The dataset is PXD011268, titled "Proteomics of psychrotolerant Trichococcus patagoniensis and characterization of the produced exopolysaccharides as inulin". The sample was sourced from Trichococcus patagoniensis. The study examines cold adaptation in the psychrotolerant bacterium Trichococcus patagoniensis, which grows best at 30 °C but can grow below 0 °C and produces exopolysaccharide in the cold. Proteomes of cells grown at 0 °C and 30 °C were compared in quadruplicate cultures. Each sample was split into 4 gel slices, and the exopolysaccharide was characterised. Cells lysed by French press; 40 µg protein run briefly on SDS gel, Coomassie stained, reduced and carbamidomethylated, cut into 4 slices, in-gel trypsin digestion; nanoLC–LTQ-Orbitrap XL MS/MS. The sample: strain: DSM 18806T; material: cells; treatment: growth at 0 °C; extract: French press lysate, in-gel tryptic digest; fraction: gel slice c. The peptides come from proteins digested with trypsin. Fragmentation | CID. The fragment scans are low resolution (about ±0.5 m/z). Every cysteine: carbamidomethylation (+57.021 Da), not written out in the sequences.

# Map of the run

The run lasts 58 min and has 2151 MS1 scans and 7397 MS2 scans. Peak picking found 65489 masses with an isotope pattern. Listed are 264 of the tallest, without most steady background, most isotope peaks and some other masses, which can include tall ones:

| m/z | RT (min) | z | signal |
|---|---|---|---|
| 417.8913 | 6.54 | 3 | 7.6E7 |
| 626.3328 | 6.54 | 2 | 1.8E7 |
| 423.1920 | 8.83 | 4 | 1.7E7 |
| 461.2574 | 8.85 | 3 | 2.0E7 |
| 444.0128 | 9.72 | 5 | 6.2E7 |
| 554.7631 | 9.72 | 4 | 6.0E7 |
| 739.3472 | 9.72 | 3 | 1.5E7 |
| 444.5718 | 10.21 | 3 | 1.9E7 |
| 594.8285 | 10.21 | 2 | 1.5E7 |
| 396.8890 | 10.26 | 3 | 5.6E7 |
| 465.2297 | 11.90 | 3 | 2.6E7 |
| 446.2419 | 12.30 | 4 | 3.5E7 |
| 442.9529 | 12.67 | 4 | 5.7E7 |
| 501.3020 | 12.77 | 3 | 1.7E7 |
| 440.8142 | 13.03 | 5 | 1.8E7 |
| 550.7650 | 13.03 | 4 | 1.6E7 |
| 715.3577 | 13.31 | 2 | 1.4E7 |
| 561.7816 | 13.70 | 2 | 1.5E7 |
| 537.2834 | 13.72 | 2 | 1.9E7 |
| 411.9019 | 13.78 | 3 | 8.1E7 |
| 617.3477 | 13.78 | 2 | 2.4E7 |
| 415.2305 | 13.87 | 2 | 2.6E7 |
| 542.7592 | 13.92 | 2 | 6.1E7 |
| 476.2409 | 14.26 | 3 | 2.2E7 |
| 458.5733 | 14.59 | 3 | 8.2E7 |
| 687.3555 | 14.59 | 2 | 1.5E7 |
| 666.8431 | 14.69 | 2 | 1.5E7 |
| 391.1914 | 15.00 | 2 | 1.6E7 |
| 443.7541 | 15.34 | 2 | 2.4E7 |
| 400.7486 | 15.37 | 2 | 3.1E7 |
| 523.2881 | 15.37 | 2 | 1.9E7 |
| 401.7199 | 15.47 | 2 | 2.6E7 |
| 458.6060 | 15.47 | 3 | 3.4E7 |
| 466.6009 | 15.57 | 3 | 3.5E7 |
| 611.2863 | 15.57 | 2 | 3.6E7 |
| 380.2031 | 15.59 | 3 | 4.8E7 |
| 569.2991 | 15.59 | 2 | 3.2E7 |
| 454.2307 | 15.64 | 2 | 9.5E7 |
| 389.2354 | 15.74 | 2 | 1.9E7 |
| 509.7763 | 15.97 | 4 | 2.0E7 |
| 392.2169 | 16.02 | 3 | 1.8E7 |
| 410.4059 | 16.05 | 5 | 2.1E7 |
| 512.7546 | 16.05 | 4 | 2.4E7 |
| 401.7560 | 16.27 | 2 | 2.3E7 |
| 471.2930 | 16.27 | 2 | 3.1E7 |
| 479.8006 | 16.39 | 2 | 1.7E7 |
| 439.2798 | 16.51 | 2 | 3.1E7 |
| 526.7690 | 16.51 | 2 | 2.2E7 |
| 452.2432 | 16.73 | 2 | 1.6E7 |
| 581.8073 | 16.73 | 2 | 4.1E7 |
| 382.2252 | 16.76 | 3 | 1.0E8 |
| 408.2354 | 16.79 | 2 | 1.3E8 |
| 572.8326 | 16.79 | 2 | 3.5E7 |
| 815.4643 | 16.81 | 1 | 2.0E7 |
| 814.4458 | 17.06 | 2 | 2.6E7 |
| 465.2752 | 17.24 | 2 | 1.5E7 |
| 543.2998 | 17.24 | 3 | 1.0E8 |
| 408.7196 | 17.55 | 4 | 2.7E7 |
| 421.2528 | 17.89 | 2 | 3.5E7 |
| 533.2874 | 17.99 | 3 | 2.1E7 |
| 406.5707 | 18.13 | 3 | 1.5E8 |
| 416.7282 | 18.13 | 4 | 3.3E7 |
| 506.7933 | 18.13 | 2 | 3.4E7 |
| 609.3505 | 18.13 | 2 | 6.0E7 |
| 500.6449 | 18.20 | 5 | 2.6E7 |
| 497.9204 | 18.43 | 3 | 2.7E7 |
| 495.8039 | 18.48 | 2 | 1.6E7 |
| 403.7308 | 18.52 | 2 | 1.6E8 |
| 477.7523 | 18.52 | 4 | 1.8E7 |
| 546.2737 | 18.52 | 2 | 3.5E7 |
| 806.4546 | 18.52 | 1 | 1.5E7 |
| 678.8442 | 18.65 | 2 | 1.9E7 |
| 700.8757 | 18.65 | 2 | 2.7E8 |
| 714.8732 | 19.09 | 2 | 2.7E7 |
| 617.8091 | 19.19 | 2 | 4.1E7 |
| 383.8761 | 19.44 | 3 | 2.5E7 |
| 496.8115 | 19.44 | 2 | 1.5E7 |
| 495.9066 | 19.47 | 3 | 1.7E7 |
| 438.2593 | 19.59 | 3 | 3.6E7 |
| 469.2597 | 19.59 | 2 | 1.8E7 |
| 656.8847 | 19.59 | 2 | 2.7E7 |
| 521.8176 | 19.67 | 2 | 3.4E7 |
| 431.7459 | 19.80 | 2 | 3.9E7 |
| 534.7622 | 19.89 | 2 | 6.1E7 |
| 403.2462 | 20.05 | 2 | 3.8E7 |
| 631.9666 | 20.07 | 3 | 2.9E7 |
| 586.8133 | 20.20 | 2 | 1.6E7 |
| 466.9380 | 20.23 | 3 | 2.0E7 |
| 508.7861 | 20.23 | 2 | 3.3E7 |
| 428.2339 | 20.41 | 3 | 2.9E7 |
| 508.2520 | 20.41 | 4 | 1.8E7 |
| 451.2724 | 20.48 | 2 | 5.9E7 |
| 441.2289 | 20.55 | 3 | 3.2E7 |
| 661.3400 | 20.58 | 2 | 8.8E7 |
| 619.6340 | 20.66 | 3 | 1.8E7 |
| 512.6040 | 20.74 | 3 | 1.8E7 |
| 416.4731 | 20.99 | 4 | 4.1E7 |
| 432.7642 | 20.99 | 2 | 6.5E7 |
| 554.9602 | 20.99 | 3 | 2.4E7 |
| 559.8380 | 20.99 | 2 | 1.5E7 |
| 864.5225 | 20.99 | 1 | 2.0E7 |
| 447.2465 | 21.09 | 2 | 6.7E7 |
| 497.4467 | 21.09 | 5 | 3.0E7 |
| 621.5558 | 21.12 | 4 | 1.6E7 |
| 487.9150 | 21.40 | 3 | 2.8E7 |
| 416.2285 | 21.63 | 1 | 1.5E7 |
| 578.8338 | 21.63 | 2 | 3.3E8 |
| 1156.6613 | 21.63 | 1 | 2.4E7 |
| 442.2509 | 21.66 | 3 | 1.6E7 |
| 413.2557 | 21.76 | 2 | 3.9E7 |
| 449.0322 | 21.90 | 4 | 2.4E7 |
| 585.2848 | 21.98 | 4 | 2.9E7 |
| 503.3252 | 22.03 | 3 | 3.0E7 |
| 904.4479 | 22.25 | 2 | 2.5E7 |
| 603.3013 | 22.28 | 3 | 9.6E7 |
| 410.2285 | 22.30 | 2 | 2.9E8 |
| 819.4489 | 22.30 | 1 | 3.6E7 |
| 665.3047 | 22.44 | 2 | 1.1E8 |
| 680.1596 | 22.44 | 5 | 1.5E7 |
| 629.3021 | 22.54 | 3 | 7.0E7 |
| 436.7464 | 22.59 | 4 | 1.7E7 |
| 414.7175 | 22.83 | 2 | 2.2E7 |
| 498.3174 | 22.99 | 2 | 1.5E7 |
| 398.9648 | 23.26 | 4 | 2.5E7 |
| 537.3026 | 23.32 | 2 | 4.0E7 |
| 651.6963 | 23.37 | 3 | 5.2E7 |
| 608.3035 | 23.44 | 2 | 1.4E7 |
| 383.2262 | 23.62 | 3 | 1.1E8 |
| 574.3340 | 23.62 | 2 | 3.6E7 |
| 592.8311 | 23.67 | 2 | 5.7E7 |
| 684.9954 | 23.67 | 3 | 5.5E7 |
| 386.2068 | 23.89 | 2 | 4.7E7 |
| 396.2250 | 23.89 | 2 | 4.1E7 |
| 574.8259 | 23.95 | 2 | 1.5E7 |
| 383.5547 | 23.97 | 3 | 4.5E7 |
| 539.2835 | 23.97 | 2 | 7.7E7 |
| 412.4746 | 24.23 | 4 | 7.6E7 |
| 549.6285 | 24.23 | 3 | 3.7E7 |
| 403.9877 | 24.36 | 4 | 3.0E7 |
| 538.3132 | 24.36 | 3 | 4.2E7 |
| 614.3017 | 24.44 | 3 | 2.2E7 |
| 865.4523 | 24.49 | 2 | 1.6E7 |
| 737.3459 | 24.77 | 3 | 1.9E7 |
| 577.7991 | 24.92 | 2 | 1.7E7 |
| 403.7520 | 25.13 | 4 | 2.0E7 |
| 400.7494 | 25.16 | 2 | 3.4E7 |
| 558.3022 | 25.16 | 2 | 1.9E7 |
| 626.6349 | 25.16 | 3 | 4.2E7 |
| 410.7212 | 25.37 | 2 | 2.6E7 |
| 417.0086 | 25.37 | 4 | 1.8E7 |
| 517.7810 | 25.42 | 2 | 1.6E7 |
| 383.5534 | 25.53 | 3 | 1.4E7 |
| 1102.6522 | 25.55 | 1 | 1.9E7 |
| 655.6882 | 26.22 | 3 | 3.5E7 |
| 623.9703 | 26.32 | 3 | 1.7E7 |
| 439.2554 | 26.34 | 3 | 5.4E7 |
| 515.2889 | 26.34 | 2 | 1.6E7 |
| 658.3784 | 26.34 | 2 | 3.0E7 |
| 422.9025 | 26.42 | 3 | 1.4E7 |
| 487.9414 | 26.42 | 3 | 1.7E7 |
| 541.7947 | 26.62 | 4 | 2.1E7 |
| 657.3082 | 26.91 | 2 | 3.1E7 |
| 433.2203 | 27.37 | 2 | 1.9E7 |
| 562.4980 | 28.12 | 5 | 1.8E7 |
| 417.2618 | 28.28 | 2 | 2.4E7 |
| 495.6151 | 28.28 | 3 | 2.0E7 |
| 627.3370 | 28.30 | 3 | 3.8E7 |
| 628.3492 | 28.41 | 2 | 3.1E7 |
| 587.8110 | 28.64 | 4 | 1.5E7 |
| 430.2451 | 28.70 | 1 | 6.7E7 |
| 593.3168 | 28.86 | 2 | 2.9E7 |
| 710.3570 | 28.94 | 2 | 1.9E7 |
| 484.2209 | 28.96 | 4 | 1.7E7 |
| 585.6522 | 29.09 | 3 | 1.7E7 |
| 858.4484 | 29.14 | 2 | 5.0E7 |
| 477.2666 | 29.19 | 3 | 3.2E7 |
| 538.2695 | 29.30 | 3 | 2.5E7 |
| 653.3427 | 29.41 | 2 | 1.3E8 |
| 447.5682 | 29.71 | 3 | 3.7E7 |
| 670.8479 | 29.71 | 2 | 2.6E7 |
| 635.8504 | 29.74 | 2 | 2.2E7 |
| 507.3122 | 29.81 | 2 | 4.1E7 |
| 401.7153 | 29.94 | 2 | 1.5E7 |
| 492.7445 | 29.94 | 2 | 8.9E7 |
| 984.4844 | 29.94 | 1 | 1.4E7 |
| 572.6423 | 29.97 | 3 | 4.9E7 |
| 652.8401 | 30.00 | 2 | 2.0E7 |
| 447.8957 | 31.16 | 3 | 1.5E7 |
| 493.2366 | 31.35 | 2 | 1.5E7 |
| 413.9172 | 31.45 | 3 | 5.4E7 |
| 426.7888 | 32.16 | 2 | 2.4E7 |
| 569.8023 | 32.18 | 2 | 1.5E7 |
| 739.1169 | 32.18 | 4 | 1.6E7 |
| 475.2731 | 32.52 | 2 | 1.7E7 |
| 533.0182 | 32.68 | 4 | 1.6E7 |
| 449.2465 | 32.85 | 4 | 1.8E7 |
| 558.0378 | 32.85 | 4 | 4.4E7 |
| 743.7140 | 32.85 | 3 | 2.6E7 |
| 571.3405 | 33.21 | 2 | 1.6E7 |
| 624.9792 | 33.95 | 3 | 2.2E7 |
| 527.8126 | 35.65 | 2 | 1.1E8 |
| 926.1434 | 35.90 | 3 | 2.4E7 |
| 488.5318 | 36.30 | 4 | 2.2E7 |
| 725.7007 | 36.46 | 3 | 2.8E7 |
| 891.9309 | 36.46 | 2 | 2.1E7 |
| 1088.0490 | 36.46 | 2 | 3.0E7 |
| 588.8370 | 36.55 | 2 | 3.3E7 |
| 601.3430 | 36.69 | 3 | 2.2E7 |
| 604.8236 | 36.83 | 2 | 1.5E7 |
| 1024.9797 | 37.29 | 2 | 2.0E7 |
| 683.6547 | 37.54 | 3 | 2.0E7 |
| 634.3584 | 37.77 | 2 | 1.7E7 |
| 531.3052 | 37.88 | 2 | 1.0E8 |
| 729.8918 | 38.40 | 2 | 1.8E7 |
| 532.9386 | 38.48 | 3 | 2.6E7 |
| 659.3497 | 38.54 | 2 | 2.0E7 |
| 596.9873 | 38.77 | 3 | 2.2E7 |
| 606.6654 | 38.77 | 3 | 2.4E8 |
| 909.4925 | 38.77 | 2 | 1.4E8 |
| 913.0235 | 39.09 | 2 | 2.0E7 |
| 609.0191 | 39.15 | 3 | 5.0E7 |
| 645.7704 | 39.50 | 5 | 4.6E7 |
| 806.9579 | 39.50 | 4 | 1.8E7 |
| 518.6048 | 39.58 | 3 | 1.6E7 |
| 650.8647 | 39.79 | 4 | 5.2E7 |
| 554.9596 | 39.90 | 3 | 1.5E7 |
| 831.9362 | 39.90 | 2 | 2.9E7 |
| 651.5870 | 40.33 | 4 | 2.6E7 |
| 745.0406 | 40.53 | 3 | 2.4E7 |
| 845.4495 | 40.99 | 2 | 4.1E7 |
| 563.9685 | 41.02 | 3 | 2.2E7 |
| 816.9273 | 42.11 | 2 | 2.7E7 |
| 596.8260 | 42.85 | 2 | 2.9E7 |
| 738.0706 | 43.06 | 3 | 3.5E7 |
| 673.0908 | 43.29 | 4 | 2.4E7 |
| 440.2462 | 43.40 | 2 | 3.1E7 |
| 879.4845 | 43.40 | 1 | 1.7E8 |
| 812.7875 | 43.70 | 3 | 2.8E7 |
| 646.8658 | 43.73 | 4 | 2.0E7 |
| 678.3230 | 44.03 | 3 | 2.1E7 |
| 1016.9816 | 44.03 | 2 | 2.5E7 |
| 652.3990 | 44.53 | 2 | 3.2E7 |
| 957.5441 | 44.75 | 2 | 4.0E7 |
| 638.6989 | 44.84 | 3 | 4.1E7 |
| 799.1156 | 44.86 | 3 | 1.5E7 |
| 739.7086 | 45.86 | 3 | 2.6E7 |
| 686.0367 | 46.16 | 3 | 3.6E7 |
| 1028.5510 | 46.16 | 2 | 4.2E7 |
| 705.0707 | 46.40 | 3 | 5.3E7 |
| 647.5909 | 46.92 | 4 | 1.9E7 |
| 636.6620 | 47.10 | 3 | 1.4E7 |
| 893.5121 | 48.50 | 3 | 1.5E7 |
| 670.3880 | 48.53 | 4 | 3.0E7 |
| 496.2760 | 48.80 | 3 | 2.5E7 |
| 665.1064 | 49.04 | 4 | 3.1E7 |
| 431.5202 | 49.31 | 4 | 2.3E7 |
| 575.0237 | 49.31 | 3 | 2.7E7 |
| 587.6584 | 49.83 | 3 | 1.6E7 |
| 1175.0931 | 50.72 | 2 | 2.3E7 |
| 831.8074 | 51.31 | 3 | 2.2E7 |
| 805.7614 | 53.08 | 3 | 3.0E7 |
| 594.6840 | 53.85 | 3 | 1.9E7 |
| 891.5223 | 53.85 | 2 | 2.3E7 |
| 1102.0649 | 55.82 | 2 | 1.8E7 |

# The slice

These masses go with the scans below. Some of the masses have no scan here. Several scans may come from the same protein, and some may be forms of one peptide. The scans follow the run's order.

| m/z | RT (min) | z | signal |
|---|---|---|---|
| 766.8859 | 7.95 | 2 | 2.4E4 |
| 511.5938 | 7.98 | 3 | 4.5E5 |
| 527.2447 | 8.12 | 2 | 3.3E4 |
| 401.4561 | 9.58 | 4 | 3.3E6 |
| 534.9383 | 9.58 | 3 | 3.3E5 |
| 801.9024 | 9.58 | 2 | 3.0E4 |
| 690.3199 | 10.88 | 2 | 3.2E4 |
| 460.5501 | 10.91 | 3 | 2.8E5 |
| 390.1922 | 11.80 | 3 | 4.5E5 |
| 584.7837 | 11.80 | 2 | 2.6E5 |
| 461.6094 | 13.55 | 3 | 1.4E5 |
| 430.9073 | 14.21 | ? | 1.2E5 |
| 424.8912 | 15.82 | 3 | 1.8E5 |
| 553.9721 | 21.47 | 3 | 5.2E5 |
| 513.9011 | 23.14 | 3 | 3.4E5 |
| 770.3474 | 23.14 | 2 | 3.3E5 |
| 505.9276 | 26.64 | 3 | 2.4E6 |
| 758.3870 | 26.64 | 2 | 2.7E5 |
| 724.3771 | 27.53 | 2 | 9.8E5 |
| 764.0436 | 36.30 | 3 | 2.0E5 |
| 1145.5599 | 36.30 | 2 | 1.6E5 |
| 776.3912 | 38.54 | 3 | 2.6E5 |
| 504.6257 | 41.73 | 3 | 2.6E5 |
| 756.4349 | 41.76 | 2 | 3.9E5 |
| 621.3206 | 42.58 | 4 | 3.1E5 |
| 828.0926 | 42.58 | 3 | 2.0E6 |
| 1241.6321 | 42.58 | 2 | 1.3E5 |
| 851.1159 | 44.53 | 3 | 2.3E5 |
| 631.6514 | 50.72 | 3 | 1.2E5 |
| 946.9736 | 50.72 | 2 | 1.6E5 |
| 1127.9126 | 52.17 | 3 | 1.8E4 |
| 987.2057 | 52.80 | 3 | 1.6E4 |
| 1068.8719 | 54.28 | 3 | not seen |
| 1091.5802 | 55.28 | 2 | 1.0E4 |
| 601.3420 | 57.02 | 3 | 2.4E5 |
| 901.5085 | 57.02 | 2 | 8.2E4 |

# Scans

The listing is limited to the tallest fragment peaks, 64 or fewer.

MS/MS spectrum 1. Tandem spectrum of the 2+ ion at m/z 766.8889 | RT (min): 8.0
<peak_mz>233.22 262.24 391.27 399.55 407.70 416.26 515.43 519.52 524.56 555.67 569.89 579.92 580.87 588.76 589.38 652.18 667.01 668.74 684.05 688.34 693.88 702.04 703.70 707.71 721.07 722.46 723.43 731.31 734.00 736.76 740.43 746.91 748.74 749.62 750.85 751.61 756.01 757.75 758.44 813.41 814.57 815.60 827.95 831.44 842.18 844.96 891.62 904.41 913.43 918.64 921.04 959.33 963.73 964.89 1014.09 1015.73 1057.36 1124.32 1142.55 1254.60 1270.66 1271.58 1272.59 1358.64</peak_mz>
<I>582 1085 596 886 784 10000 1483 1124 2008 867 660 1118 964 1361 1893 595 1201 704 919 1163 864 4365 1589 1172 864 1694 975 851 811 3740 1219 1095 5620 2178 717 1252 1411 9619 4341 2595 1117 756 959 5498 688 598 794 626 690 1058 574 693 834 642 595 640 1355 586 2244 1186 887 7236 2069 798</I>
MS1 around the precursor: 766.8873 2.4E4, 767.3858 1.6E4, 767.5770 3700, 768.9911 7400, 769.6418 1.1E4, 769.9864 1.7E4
What it could be:
1. INEETDGVRKESR, 0.99
Source protein: Cell division initiation protein (C8U37_101126, A0A2T5IR43)
Identified fragments:
y2	262.24
y3	391.27
y7	831.44
y7²⁺	416.26
y9²⁺	524.56
y10²⁺	588.76
b6	702.04
b10	1142.55
b11	1271.58
b12	1358.64
y7-H2O	813.41
y9-H2O²⁺	515.43
y10-H2O²⁺	579.92
b11-NH3	1254.60
a7	731.31
p-H2O²⁺	757.75
y7-H2O+i	814.57
b11+i	1272.59

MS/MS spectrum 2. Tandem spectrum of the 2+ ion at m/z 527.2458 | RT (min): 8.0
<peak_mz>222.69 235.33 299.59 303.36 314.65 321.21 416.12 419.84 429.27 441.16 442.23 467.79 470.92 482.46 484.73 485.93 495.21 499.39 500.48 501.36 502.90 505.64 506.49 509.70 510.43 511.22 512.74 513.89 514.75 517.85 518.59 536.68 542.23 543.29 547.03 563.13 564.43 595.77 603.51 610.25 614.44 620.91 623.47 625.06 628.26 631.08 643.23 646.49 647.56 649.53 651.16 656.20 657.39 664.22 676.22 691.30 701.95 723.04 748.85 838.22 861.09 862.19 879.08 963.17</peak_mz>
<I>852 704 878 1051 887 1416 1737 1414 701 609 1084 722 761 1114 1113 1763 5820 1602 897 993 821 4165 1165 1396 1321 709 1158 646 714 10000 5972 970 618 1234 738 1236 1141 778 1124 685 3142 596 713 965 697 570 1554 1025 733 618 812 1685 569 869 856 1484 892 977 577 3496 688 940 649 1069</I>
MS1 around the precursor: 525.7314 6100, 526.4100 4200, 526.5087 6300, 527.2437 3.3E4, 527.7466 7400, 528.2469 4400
What it could be:
1. TNM[+15.9949]QM[+15.9949]LQR, 0.99
Source protein: Aspartate carbamoyltransferase (pyrB, A0A2T5IL26)
Identified fragments:
y3	416.12
y4	563.13
y5	691.30
y6	838.22
y6²⁺	419.84
b7	879.08
b7-NH3	862.19
p-H2O²⁺	517.85

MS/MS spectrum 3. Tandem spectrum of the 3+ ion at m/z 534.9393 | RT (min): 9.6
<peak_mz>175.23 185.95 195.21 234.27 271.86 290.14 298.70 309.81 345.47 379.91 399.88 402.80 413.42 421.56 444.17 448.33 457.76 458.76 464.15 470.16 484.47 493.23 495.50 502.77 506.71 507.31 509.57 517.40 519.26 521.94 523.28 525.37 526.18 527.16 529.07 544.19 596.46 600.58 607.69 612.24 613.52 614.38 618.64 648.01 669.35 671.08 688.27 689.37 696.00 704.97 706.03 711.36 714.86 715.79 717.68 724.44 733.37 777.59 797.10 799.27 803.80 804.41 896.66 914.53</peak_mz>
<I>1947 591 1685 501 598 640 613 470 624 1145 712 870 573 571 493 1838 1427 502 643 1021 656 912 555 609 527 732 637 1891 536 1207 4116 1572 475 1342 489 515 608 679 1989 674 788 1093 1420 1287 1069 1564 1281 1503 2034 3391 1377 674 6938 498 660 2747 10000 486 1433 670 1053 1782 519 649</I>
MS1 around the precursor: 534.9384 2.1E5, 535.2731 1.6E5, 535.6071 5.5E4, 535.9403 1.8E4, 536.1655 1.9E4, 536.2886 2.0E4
What it could be:
1. HGGGAFSGKDATKVDR, 0.99
Source protein: S-adenosylmethionine synthase (metK, A0A2T5IKM0)
Identified fragments:
y1	175.23
y2	290.14
y4	517.40
y5	618.64
y6	689.37
y7	804.41
y9²⁺	495.50
y12²⁺	648.01
y14²⁺	704.97
y15²⁺	733.37
b2	195.21
b6	527.16
b7	614.38
b11²⁺	493.23
b13²⁺	607.69
b15²⁺	714.86
y14-H2O²⁺	696.00
y15-H2O²⁺	724.44
y7²⁺ or y11-H2O³⁺	402.80
b10²⁺ or y8-H2O²⁺	457.76

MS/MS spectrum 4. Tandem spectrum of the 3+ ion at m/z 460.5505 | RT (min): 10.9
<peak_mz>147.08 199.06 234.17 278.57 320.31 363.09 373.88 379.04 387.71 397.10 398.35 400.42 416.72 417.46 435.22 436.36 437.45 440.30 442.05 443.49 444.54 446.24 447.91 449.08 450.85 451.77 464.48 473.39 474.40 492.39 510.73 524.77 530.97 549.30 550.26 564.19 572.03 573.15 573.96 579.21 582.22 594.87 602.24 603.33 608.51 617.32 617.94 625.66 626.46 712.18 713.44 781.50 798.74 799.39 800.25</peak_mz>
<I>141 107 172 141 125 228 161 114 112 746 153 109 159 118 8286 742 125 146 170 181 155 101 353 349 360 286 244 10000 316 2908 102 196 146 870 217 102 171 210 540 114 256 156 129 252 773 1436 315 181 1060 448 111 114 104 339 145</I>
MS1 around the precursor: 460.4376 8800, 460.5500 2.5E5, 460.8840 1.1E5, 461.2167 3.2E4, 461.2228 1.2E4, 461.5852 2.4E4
What it could be:
1. YRDYRNDYSK, 0.99
Source protein: Nucleotidyltransferase-like protein (C8U37_11127, A0A2T5IJF3)
Identified fragments:
y3	397.10
y5	626.46
y7²⁺	473.39
b3	435.22
b7²⁺	492.39
b8²⁺	573.96
b9²⁺	617.32
b3+i	436.36

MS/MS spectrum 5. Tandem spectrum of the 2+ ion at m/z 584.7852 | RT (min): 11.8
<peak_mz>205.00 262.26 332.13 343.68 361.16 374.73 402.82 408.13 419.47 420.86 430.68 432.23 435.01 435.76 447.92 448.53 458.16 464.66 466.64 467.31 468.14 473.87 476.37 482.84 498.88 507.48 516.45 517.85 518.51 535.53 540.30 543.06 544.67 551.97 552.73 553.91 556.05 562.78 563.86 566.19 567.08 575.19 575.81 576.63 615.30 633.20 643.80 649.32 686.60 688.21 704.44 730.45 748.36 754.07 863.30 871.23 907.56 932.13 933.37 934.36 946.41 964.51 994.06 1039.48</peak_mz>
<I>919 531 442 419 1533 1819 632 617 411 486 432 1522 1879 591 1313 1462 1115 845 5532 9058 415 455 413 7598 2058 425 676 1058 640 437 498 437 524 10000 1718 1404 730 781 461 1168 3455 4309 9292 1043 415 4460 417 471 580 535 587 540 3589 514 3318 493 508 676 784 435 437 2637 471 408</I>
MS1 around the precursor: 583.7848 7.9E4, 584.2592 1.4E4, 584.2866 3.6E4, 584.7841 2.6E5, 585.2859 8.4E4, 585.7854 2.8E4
What it could be:
1. GFTDDGKSVSR, 0.99
Source protein: Nucleotidyltransferase-like protein (C8U37_11127, A0A2T5IJF3)
Identified fragments:
y2	262.26
y3	361.16
y4	447.92
y6	633.20
y7	748.36
y7²⁺	374.73
y8	863.30
y8²⁺	432.23
y9	964.51
y9²⁺	482.84
b2	205.00
b9	907.56
y6-H2O	615.30
y7-H2O	730.45
y9-H2O	946.41
p-H2O²⁺	575.81

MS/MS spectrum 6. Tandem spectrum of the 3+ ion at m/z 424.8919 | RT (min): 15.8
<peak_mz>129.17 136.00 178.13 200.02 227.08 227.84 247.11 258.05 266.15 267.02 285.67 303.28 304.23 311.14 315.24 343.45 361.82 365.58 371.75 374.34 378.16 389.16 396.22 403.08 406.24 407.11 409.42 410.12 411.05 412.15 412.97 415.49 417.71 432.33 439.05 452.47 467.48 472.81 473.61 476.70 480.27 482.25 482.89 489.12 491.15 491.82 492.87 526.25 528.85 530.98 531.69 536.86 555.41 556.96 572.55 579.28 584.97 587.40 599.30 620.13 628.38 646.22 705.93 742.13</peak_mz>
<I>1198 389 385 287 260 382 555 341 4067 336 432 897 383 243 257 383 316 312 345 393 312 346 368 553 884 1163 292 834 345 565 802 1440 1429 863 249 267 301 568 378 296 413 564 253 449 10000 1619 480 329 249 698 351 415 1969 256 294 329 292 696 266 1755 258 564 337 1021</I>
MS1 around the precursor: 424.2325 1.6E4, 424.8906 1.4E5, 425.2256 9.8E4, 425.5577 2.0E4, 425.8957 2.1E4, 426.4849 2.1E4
What it could be:
1. YKFSTDVERK, 0.99
Source protein: Nucleotidyltransferase-like protein (C8U37_11127, A0A2T5IJF3)
Identified fragments:
y2	303.28
y3	432.33
y4²⁺	266.15
y5	646.22
y7²⁺	417.71
y8²⁺	491.15
y9²⁺	555.41
b3	439.05
b4	526.25
b6	742.13

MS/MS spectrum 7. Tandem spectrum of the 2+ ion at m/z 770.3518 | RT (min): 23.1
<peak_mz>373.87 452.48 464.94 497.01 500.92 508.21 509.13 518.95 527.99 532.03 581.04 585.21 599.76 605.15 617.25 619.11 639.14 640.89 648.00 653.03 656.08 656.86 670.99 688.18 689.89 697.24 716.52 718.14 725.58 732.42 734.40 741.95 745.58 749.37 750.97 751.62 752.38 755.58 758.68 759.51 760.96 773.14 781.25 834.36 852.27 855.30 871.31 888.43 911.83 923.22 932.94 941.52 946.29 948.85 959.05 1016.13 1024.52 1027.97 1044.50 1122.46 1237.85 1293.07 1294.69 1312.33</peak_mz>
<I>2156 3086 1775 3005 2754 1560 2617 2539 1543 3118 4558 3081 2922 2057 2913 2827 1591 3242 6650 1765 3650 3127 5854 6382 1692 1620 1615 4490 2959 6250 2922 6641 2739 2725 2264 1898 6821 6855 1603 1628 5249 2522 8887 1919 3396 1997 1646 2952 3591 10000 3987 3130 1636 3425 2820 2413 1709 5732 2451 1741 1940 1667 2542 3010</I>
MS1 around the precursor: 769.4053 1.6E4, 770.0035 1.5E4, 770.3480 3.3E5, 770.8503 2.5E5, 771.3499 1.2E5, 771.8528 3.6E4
What it could be:
1. NICQTAAEAENYR, 0.99
Source protein: Nucleotidyltransferase-like protein (C8U37_11127, A0A2T5IJF3)
Identified fragments:
y4	581.04
y6	781.25
y7	852.27
y8	923.22
y9	1024.52
y11	1312.33
b5	617.25
b6	688.18
b8	888.43
y7-H2O	834.36
b8-NH3	871.31
p-H2O²⁺	760.96

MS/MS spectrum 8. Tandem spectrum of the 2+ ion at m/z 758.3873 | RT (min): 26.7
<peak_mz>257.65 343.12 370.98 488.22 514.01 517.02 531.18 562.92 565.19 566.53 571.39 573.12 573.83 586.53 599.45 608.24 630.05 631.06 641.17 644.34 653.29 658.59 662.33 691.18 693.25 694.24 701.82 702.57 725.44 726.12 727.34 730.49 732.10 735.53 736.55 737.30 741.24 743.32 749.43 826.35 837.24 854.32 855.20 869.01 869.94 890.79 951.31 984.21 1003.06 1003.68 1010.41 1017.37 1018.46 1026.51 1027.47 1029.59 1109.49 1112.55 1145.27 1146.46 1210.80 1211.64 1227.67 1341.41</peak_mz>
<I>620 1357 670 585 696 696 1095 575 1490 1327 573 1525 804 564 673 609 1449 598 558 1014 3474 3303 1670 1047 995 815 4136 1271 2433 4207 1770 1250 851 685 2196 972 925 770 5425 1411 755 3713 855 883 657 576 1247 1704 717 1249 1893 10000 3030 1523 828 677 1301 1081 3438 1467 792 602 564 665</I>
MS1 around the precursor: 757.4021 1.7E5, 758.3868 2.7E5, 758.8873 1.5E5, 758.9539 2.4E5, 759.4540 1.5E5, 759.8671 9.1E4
What it could be:
1. ISGLKYCEYLNR, 0.99
Source protein: GDP-L-fucose synthase (fcl, A0A2T5IQ35)
Identified fragments:
y4	565.19
y5	694.24
y6	854.32
y7	1017.37
y8²⁺	573.12
y9²⁺	630.05
y10²⁺	658.59
y11²⁺	701.82
b6	662.33
b8	951.31
b10	1227.67
y6-NH3	837.24
b6-H2O	644.34
a4	343.12
p-H2O²⁺	749.43
y6+i	855.20
y7+i	1018.46

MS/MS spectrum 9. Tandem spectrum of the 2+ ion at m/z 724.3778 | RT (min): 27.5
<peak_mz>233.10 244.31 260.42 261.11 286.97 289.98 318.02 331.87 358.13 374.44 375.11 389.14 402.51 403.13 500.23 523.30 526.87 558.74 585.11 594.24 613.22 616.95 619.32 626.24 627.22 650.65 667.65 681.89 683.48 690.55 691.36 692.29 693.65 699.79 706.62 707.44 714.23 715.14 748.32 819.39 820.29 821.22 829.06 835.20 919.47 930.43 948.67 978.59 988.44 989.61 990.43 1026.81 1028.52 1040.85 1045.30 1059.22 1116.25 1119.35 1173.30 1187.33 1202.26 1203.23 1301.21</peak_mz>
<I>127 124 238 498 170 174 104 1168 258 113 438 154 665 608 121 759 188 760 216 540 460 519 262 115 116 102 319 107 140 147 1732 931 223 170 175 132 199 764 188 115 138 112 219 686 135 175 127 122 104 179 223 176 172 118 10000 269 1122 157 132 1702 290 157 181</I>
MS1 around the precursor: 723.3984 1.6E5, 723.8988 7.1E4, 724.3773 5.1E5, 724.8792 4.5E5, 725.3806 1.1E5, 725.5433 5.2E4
What it could be:
1. LFAAPLSETENQK, 0.99
Source protein: Nucleotidyltransferase-like protein (C8U37_11127, A0A2T5IJF3)
Identified fragments:
y5	619.32
y7	835.20
y9	1045.30
y9²⁺	523.30
y10	1116.25
y10²⁺	558.74
y11	1187.33
y11²⁺	594.24
y12²⁺	667.65
b2	261.11
b3	331.87
b4	403.13
b6	613.22
b8	829.06
b10	1059.22
a4	375.11
p-H2O²⁺	715.14

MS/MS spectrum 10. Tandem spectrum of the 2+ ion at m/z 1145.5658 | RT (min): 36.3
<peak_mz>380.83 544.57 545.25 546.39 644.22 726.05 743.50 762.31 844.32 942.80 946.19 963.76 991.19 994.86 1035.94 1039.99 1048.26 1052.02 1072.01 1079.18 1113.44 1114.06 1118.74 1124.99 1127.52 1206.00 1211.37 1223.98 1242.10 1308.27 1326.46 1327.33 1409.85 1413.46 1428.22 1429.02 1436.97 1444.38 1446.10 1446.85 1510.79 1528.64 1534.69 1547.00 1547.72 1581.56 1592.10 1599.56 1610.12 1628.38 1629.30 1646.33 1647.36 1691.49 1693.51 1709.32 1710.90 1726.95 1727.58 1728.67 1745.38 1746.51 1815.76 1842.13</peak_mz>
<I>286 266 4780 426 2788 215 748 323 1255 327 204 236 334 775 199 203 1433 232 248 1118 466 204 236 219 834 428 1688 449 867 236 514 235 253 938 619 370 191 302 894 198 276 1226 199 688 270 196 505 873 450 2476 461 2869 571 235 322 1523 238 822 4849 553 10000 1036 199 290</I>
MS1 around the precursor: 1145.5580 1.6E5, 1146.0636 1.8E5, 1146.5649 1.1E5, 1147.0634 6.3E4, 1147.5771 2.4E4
What it could be:
1. STISSSQADSDYGFTVVPTSLK, 0.99
Source protein: Nucleotidyltransferase-like protein (C8U37_11127, A0A2T5IJF3)
Identified fragments:
y5	545.25
y6	644.22
y8	844.32
y9	991.19
y10	1048.26
y11	1211.37
y12	1326.46
y13	1413.46
y14	1528.64
y15	1599.56
y16	1727.58
y19²⁺	994.86
b8	762.31
b11	1079.18
b12	1242.10
b16	1646.33
b17	1745.38
y7-NH3	726.05
y15-H2O	1581.56
b10-H2O	946.19
b14-H2O	1428.22
b16-H2O	1628.38
y5+i	546.39
y12+i	1327.33
b16+i	1647.36
y16+i	1728.67
b17+i	1746.51

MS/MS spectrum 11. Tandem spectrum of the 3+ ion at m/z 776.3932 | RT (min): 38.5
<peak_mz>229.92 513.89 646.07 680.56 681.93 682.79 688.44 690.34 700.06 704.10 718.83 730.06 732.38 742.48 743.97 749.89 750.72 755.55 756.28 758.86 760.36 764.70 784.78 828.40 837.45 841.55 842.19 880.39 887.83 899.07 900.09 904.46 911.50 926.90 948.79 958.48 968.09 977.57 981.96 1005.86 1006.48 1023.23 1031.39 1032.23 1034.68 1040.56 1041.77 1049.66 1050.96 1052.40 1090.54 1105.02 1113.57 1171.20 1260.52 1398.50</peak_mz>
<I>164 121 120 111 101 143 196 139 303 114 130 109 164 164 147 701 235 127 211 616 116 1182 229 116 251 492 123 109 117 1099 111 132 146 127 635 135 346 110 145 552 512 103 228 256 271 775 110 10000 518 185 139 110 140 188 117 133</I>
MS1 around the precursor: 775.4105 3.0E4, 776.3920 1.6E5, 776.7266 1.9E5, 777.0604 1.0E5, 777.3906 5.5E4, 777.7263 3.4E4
What it could be:
1. TQSDVDIAVVQEDVFNTKYR, 0.99
Source protein: Nucleotidyltransferase-like protein (C8U37_11127, A0A2T5IJF3)
Identified fragments:
y13²⁺	784.78
y14²⁺	841.55
y15²⁺	899.07
y16²⁺	948.79
y17²⁺	1005.86
y18²⁺	1049.66
b7	758.86

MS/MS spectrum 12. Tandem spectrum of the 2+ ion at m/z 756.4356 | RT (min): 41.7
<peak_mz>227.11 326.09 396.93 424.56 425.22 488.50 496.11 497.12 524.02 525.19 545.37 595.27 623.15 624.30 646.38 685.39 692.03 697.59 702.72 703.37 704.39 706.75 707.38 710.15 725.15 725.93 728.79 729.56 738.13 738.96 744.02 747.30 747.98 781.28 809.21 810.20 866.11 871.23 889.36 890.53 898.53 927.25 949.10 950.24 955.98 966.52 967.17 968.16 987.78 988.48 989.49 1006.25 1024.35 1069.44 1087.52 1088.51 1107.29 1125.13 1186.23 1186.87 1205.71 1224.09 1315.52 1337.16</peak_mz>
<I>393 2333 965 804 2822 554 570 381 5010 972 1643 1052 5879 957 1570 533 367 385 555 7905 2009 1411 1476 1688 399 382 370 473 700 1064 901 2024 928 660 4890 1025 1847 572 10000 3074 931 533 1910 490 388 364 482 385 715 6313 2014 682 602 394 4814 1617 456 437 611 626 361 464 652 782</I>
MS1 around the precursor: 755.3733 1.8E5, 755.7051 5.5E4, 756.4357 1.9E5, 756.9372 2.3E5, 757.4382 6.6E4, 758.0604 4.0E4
What it could be:
1. VPEVVVWGTGTVLR, 0.99
Source protein: GDP-L-fucose synthase (fcl, A0A2T5IQ35)
Identified fragments:
y5	545.37
y6	646.38
y7	703.37
y8	889.36
y9	988.48
y10	1087.52
y12	1315.52
y13²⁺	707.38
b3	326.09
b4	425.22
b5	524.02
b6	623.15
b7	809.21
b10	1024.35
y7-H2O	685.39
y10-H2O	1069.44
a5	496.11
a6	595.27
a7	781.28
p-H2O²⁺	747.30
b5+i	525.19
b6+i	624.30
y7+i	704.39
b7+i	810.20
y8+i	890.53
y9+i	989.49
y10+i	1088.51

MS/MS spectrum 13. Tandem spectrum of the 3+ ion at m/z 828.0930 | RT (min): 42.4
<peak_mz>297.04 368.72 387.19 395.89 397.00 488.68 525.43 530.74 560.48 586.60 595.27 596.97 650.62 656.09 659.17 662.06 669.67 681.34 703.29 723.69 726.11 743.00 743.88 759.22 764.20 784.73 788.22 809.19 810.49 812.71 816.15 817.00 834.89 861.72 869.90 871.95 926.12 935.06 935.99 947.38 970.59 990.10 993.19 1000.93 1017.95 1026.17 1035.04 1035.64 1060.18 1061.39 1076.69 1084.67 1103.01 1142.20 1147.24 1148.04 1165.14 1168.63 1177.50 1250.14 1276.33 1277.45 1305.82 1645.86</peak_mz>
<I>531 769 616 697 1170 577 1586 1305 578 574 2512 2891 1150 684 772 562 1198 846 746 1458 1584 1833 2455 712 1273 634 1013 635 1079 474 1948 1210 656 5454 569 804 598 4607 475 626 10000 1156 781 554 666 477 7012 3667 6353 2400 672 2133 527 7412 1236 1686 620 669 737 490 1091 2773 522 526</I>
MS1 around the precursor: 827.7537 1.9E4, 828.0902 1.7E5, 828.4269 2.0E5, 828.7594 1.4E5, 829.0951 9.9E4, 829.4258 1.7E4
What it could be:
1. QADVEAFFQEEKPEYVIVAAAK, 0.99
Source protein: GDP-L-fucose synthase (fcl, A0A2T5IQ35)
Identified fragments:
y10²⁺	530.74
y11²⁺	595.27
y14²⁺	788.22
y15²⁺	861.72
y16²⁺	935.06
y17²⁺	970.59
y18²⁺	1035.04
y19²⁺	1084.67
y20²⁺	1142.20
y21²⁺	1177.50
y12-H2O²⁺	650.62
y16-H2O²⁺	926.12
y18-H2O²⁺	1026.17
b3-H2O	297.04
b14-H2O²⁺	816.15
y11³⁺ or b4-NH3	397.00
y19³⁺ or y13²⁺	723.69

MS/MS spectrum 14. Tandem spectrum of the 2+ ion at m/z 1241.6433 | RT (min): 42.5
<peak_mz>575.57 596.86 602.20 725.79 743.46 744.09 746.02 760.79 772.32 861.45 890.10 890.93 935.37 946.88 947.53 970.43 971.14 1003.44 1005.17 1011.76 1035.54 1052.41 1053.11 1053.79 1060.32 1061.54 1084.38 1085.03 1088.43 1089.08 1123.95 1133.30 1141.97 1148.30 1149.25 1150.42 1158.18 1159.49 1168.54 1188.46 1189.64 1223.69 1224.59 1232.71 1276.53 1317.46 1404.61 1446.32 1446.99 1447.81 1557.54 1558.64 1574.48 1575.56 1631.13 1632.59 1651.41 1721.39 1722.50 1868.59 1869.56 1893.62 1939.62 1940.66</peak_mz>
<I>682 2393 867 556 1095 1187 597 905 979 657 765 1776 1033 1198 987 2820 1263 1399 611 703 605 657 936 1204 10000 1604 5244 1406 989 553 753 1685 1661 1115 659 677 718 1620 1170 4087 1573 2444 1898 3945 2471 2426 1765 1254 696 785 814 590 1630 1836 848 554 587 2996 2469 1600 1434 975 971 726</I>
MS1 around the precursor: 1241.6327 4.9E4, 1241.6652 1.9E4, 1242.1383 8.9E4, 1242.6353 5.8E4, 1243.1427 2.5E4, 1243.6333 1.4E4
Same neutral mass as scan 13, at another charge and at about the same time. The peaks in common include scan 13's y15²⁺, y17²⁺, y19²⁺ and y20²⁺.
What it could be:
1. QADVEAFFQEEKPEYVIVAAAK, 0.99
Source protein: GDP-L-fucose synthase (fcl, A0A2T5IQ35)
Identified fragments:
y10	1060.32
y11	1188.46
y12	1317.46
y14	1574.48
y15²⁺	861.45
y17²⁺	970.43
y19²⁺	1084.38
y20²⁺	1141.97
y14-NH3	1557.54
b7-NH3	744.09
b8-H2O	890.10
b10-NH3	1148.30
b16-NH3	1893.62
b21²⁺ or y21-H2O²⁺	1168.54
p-H2O²⁺	1232.71
b10-NH3+i	1149.25
y11+i	1189.64
y14-NH3+i	1558.64
y14+i	1575.56

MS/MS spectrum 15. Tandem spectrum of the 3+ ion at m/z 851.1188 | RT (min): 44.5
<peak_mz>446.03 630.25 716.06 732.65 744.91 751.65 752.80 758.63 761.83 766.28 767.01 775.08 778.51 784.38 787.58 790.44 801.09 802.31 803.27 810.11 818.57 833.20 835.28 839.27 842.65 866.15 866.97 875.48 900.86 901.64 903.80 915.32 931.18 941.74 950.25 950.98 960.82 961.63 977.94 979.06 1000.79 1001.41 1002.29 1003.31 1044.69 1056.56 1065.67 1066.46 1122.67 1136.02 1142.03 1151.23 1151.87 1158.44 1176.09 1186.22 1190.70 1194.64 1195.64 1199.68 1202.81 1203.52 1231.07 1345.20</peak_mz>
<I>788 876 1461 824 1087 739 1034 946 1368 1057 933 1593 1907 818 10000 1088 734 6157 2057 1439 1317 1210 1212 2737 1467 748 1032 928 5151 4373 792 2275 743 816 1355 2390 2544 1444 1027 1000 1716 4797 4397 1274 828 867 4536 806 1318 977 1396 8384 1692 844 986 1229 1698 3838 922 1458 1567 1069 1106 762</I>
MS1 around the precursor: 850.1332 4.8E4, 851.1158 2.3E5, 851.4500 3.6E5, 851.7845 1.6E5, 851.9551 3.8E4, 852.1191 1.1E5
What it could be:
1. YSGNETVNIGTGKDLSIGDLASLVK, 0.99
Source protein: GDP-L-fucose synthase (fcl, A0A2T5IQ35)
Identified fragments:
y4	446.03
y6	630.25
y8	802.31
y9	915.32
y15²⁺	758.63
y16²⁺	787.58
y18²⁺	900.86
y20²⁺	1001.41
y21²⁺	1065.67
y22²⁺	1122.67
y23²⁺	1151.23
y24²⁺	1194.64
b15²⁺	775.08
b16²⁺	818.57
b17²⁺	875.48
b18²⁺	903.80
b24²⁺	1202.81
y8-H2O	784.38
b15-H2O²⁺	766.28
b17-H2O²⁺	866.15
y19²⁺ or a9	950.25
y8+i	803.27

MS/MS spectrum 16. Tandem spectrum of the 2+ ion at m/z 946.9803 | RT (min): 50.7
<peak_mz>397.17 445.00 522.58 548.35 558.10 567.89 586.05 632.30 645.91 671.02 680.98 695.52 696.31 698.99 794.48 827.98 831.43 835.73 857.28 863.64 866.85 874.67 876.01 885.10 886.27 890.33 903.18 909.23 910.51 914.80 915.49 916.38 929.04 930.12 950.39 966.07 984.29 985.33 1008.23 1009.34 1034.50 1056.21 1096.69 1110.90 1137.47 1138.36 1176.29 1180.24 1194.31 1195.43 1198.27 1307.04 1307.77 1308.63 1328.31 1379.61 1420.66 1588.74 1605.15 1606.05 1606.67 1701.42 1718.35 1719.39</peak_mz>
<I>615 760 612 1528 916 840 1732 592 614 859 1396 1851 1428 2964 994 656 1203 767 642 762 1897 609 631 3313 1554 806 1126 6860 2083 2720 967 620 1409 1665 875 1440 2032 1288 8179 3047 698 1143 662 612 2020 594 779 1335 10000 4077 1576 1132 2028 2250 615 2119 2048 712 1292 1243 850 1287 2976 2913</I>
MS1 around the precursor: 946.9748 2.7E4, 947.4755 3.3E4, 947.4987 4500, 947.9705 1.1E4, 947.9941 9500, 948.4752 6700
What it could be:
1. EIDDIIGEVDVM[+15.9949]M[+15.9949]LLR, 0.99
Source protein: Aspartate carbamoyltransferase (pyrB, A0A2T5IL26)
Identified fragments:
y4	548.35
y7	909.23
y8	1008.23
y9	1137.47
y10	1194.31
y12	1420.66
b5	586.05
b6	698.99
b8	885.10
b9	984.29
b11	1198.27
y10-H2O	1176.29
b5-H2O	567.89
b6-H2O	680.98
b11-H2O	1180.24
b12-NH3	1328.31
a4	445.00
a5	558.10
a6	671.02
a8	857.28
b8+i	886.27
b9+i	985.33
y8+i	1009.34
y9+i	1138.36
y10+i	1195.43

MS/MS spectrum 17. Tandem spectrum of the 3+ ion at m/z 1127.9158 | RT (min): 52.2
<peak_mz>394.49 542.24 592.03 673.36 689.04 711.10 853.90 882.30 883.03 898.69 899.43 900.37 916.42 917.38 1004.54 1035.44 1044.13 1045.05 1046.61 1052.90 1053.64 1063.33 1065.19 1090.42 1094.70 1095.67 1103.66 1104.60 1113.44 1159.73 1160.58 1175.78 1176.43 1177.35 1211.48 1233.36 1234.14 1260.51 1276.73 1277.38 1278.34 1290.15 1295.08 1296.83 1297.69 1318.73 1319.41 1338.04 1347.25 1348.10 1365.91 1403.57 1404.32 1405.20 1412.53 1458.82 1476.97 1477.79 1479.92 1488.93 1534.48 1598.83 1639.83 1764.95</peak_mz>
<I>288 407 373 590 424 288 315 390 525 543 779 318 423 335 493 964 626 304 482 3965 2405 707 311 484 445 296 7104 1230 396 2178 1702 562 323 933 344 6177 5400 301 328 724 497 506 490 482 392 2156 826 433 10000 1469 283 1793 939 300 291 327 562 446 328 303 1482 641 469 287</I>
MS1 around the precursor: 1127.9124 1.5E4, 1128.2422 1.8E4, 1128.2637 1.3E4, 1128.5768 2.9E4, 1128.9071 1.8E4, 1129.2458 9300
What it could be:
1. NAENFIGGIFITPDEGPTIVNFPEQHILNGK, 0.99
Source protein: Nucleotidyltransferase-like protein (C8U37_11127, A0A2T5IJF3)
Identified fragments:
y9	1035.44
y15²⁺	853.90
y16²⁺	882.30
y18²⁺	1004.54
y19²⁺	1052.90
y20²⁺	1103.66
y21²⁺	1159.73
y22²⁺	1233.36
y23²⁺	1290.15
y24²⁺	1318.73
y25²⁺	1347.25
y26²⁺	1403.57
y28²⁺	1534.48
y29²⁺	1598.83
b6	689.04
b9	916.42
b10	1063.33
b11	1176.43
b12	1277.38
b12-NH3	1260.51
b12+i	1278.34

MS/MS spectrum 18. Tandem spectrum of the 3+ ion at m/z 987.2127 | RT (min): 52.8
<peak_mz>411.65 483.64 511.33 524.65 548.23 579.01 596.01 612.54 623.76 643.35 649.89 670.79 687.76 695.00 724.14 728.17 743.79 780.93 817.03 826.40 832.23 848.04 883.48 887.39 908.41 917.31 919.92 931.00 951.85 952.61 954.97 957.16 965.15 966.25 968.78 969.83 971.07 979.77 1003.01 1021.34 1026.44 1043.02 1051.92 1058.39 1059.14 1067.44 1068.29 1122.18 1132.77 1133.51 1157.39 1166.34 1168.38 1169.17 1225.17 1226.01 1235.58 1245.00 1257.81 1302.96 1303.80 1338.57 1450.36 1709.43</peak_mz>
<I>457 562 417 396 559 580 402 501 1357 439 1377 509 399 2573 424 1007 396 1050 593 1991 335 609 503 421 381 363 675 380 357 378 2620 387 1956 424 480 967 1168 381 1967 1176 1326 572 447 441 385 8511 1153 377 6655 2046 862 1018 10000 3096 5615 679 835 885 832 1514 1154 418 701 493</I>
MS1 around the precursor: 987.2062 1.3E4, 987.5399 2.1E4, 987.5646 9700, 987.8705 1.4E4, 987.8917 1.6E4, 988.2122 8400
What it could be:
1. VAIAGVLAMEPEVLVLDEPTAGLDPAGRR, 0.90
Source protein: Energy-coupling factor transporter ATP-binding protein EcfA2 (C8U37_1142, A0A2T5IHF2)
Identified fragments:
y18²⁺	954.97
y19²⁺	1003.01
y20²⁺	1067.44
y21²⁺	1132.77
y22²⁺	1168.38
y23²⁺	1225.17
y25²⁺	1302.96
y26²⁺	1338.57
b6	511.33
b9	826.40
b19-H2O²⁺	965.15

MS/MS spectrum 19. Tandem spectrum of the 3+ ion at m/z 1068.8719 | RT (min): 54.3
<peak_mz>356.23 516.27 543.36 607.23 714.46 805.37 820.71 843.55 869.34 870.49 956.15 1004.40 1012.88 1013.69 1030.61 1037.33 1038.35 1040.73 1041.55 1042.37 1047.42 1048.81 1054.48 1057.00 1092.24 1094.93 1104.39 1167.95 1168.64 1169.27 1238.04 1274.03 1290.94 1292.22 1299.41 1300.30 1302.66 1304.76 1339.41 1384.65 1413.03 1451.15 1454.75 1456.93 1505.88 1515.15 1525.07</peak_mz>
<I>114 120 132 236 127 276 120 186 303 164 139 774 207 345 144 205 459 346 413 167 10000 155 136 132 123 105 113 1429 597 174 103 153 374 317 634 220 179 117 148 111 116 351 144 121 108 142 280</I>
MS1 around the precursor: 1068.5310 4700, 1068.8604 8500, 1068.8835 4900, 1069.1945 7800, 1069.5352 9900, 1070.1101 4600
What it could be:
1. M[+15.9949]RTSDFDFYLPEELIAQTPLLDRSSSR selected as M+1, 0.90
Source protein: S-adenosylmethionine:tRNA ribosyltransferase-isomerase (queA, A0A2T5ILH0)
Identified fragments:
y18²⁺	1012.88
y20²⁺	1167.95
y22²⁺	1299.41
y25²⁺	1451.15
b5	607.23
b7	869.34
b17²⁺	1037.33
b7+i	870.49

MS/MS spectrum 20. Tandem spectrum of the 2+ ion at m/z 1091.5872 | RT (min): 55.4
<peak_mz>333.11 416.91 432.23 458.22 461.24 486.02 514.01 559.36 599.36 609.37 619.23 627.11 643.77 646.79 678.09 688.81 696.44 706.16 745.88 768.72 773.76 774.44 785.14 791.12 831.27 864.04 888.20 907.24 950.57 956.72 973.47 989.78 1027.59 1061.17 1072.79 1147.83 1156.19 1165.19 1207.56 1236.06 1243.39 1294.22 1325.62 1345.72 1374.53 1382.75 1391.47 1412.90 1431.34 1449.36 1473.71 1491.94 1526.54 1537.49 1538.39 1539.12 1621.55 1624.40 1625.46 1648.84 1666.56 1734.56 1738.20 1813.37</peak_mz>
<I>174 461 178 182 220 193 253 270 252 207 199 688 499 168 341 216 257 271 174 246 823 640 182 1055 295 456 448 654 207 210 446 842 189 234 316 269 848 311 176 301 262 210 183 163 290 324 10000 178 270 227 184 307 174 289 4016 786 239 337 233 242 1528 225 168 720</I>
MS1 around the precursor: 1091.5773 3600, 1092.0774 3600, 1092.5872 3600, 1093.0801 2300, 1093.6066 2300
What it could be:
1. VGIVFQFPESQLFEETIAK, 0.99
Source protein: Energy-coupling factor transporter ATP-binding protein EcfA2 (C8U37_1142, A0A2T5IHF2)
Identified fragments:
y10	1165.19
y11	1294.22
y12	1391.47
y13	1538.39
y14	1666.56
y15²⁺	907.24
y16²⁺	956.72
b7	791.12
b8	888.20
b14	1621.55
y9-NH3	1061.17
y12-NH3	1374.53
b6-NH3	627.11

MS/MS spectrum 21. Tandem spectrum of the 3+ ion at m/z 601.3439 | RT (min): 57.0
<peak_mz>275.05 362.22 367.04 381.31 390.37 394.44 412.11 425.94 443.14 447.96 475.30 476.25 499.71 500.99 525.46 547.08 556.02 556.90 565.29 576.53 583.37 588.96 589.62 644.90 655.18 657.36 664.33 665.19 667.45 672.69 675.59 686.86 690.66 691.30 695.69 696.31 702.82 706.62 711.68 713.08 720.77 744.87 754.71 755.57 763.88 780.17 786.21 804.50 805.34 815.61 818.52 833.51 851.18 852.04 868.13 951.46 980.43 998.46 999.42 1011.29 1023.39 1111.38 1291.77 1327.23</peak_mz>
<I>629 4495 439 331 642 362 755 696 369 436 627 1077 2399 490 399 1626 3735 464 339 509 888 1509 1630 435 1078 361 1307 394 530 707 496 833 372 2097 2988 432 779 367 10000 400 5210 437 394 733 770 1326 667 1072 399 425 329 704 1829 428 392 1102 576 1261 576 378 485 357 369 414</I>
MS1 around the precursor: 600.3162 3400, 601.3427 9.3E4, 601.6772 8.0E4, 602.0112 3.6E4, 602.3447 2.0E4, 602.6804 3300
What it could be:
1. QLGLPSALAFLDTLSQK, 0.99
Source protein: Energy-coupling factor transporter ATP-binding protein EcfA2 (C8U37_1142, A0A2T5IHF2)
Identified fragments:
y2	275.05
y3	362.22
y4	475.30
y6	691.30
y7	804.50
y8	951.46
y8²⁺	476.25
y13²⁺	695.69
b4	412.11
b7	667.45
b9	851.18
b10	998.46
b10²⁺	499.71
b11²⁺	556.02
b13²⁺	664.33
b14²⁺	720.77
y13-H2O²⁺	686.86
b13-H2O²⁺	655.18
b14-H2O²⁺	711.68
y7+i	805.34
b9+i	852.04
b10+i	999.42

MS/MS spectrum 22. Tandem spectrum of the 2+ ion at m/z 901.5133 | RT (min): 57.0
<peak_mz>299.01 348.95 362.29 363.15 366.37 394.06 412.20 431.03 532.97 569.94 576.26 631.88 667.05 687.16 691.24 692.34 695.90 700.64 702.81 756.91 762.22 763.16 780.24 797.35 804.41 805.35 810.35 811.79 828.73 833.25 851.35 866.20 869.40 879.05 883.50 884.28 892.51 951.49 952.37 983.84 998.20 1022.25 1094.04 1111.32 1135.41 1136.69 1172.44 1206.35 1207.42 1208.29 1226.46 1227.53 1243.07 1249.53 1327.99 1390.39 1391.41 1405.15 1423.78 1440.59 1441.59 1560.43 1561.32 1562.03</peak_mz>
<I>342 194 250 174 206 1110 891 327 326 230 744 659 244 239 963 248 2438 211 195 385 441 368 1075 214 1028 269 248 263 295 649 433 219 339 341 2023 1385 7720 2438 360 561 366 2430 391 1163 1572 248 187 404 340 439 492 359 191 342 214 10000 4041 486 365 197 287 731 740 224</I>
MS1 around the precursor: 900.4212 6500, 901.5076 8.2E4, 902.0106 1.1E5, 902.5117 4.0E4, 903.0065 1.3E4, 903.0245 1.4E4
Same neutral mass as scan 21, at another charge and at about the same time. Shared peaks include that scan's b4, b7, b9, b10, y6, y7, y8 and y13²⁺.
What it could be:
1. QLGLPSALAFLDTLSQK, 0.99
Source protein: Energy-coupling factor transporter ATP-binding protein EcfA2 (C8U37_1142, A0A2T5IHF2)
Identified fragments:
y5	576.26
y6	691.24
y7	804.41
y8	951.49
y9	1022.25
y10	1135.41
y11	1206.35
y13	1390.39
y13²⁺	695.90
b3	299.01
b4	412.20
b7	667.05
b8	780.24
b9	851.35
b10	998.20
b11	1111.32
b12	1226.46
b14	1440.59
b4-H2O	394.06
b8-H2O	762.22
b9-H2O	833.25
p-H2O²⁺	892.51
y6+i	692.34
y7+i	805.35
y8+i	952.37
y11+i	1207.42
b12+i	1227.53
y13+i	1391.41

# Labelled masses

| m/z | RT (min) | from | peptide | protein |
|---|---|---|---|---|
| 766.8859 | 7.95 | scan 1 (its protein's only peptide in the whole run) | INEETDGVRKESR | Cell division initiation protein (A0A2T5IR43) (rests on one peptide) |
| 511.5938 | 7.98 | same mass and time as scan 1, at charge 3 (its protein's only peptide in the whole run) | INEETDGVRKESR | Cell division initiation protein (A0A2T5IR43) (rests on one peptide) |
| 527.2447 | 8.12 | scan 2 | TNM[+15.9949]QM[+15.9949]LQR | pyrB |
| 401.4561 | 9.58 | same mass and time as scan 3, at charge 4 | HGGGAFSGKDATKVDR | metK |
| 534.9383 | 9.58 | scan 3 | HGGGAFSGKDATKVDR | metK |
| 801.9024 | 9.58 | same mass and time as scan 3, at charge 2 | HGGGAFSGKDATKVDR | metK |
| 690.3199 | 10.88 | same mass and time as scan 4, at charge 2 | YRDYRNDYSK | Nucleotidyltransferase-like protein (A0A2T5IJF3) |
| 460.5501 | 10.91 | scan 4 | YRDYRNDYSK | Nucleotidyltransferase-like protein (A0A2T5IJF3) |
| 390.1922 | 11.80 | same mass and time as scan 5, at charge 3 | GFTDDGKSVSR | Nucleotidyltransferase-like protein (A0A2T5IJF3) |
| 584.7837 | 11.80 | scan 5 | GFTDDGKSVSR | Nucleotidyltransferase-like protein (A0A2T5IJF3) |
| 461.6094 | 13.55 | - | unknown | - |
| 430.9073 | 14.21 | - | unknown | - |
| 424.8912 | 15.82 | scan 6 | YKFSTDVERK | Nucleotidyltransferase-like protein (A0A2T5IJF3) |
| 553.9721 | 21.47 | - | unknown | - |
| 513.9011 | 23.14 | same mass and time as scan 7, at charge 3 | NICQTAAEAENYR | Nucleotidyltransferase-like protein (A0A2T5IJF3) |
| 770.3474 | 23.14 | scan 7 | NICQTAAEAENYR | Nucleotidyltransferase-like protein (A0A2T5IJF3) |
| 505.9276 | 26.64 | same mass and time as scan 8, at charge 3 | ISGLKYCEYLNR | fcl |
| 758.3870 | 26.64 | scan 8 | ISGLKYCEYLNR | fcl |
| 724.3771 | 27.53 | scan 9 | LFAAPLSETENQK | Nucleotidyltransferase-like protein (A0A2T5IJF3) |
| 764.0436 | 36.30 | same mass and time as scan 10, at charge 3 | STISSSQADSDYGFTVVPTSLK | Nucleotidyltransferase-like protein (A0A2T5IJF3) |
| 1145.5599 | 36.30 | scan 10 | STISSSQADSDYGFTVVPTSLK | Nucleotidyltransferase-like protein (A0A2T5IJF3) |
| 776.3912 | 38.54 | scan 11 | TQSDVDIAVVQEDVFNTKYR | Nucleotidyltransferase-like protein (A0A2T5IJF3) |
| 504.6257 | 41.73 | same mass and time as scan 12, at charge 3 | VPEVVVWGTGTVLR | fcl |
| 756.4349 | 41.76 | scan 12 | VPEVVVWGTGTVLR | fcl |
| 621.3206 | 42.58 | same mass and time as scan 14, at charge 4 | QADVEAFFQEEKPEYVIVAAAK | fcl |
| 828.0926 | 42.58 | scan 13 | QADVEAFFQEEKPEYVIVAAAK | fcl |
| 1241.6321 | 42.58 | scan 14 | QADVEAFFQEEKPEYVIVAAAK | fcl |
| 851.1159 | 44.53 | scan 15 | YSGNETVNIGTGKDLSIGDLASLVK | fcl |
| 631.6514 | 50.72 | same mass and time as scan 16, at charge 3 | EIDDIIGEVDVM[+15.9949]M[+15.9949]LLR | pyrB |
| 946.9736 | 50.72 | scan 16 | EIDDIIGEVDVM[+15.9949]M[+15.9949]LLR | pyrB |
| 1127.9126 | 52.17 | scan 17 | NAENFIGGIFITPDEGPTIVNFPEQHILNGK | Nucleotidyltransferase-like protein (A0A2T5IJF3) |
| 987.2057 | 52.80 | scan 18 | VAIAGVLAMEPEVLVLDEPTAGLDPAGRR | Energy-coupling factor transporter ATP-binding protein EcfA2 (A0A2T5IHF2) |
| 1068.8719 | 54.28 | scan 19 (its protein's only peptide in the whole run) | M[+15.9949]RTSDFDFYLPEELIAQTPLLDRSSSR selected as M+1 | queA (rests on one peptide) |
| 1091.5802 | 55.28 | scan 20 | VGIVFQFPESQLFEETIAK | Energy-coupling factor transporter ATP-binding protein EcfA2 (A0A2T5IHF2) |
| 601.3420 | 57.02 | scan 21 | QLGLPSALAFLDTLSQK | Energy-coupling factor transporter ATP-binding protein EcfA2 (A0A2T5IHF2) |
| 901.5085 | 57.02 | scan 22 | QLGLPSALAFLDTLSQK | Energy-coupling factor transporter ATP-binding protein EcfA2 (A0A2T5IHF2) |

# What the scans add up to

- Scans 2 and 16: 2 peptides of Aspartate carbamoyltransferase (pyrB, A0A2T5IL26). These scans cover residues 177-184 and 210-225 of its 313 residues.
- Scans 4, 5, 6, 7, 9, 10, 11 and 17: 8 peptides of Nucleotidyltransferase-like protein (C8U37_11127, A0A2T5IJF3). These scans cover residues 10-22, 38-48, 85-126, 138-147, 170-210 and 297-309 of its 323 residues.
- Scans 8, 12, 13, 14 and 15: 4 peptides of GDP-L-fucose synthase (fcl, A0A2T5IQ35). These scans cover residues 45-66, 142-153, 197-210 and 229-253 of its 313 residues.
- Scans 18, 20, 21 and 22: 3 peptides of Energy-coupling factor transporter ATP-binding protein EcfA2 (C8U37_1142, A0A2T5IHF2). These scans cover residues 87-105, 154-182 and 244-260 of its 303 residues.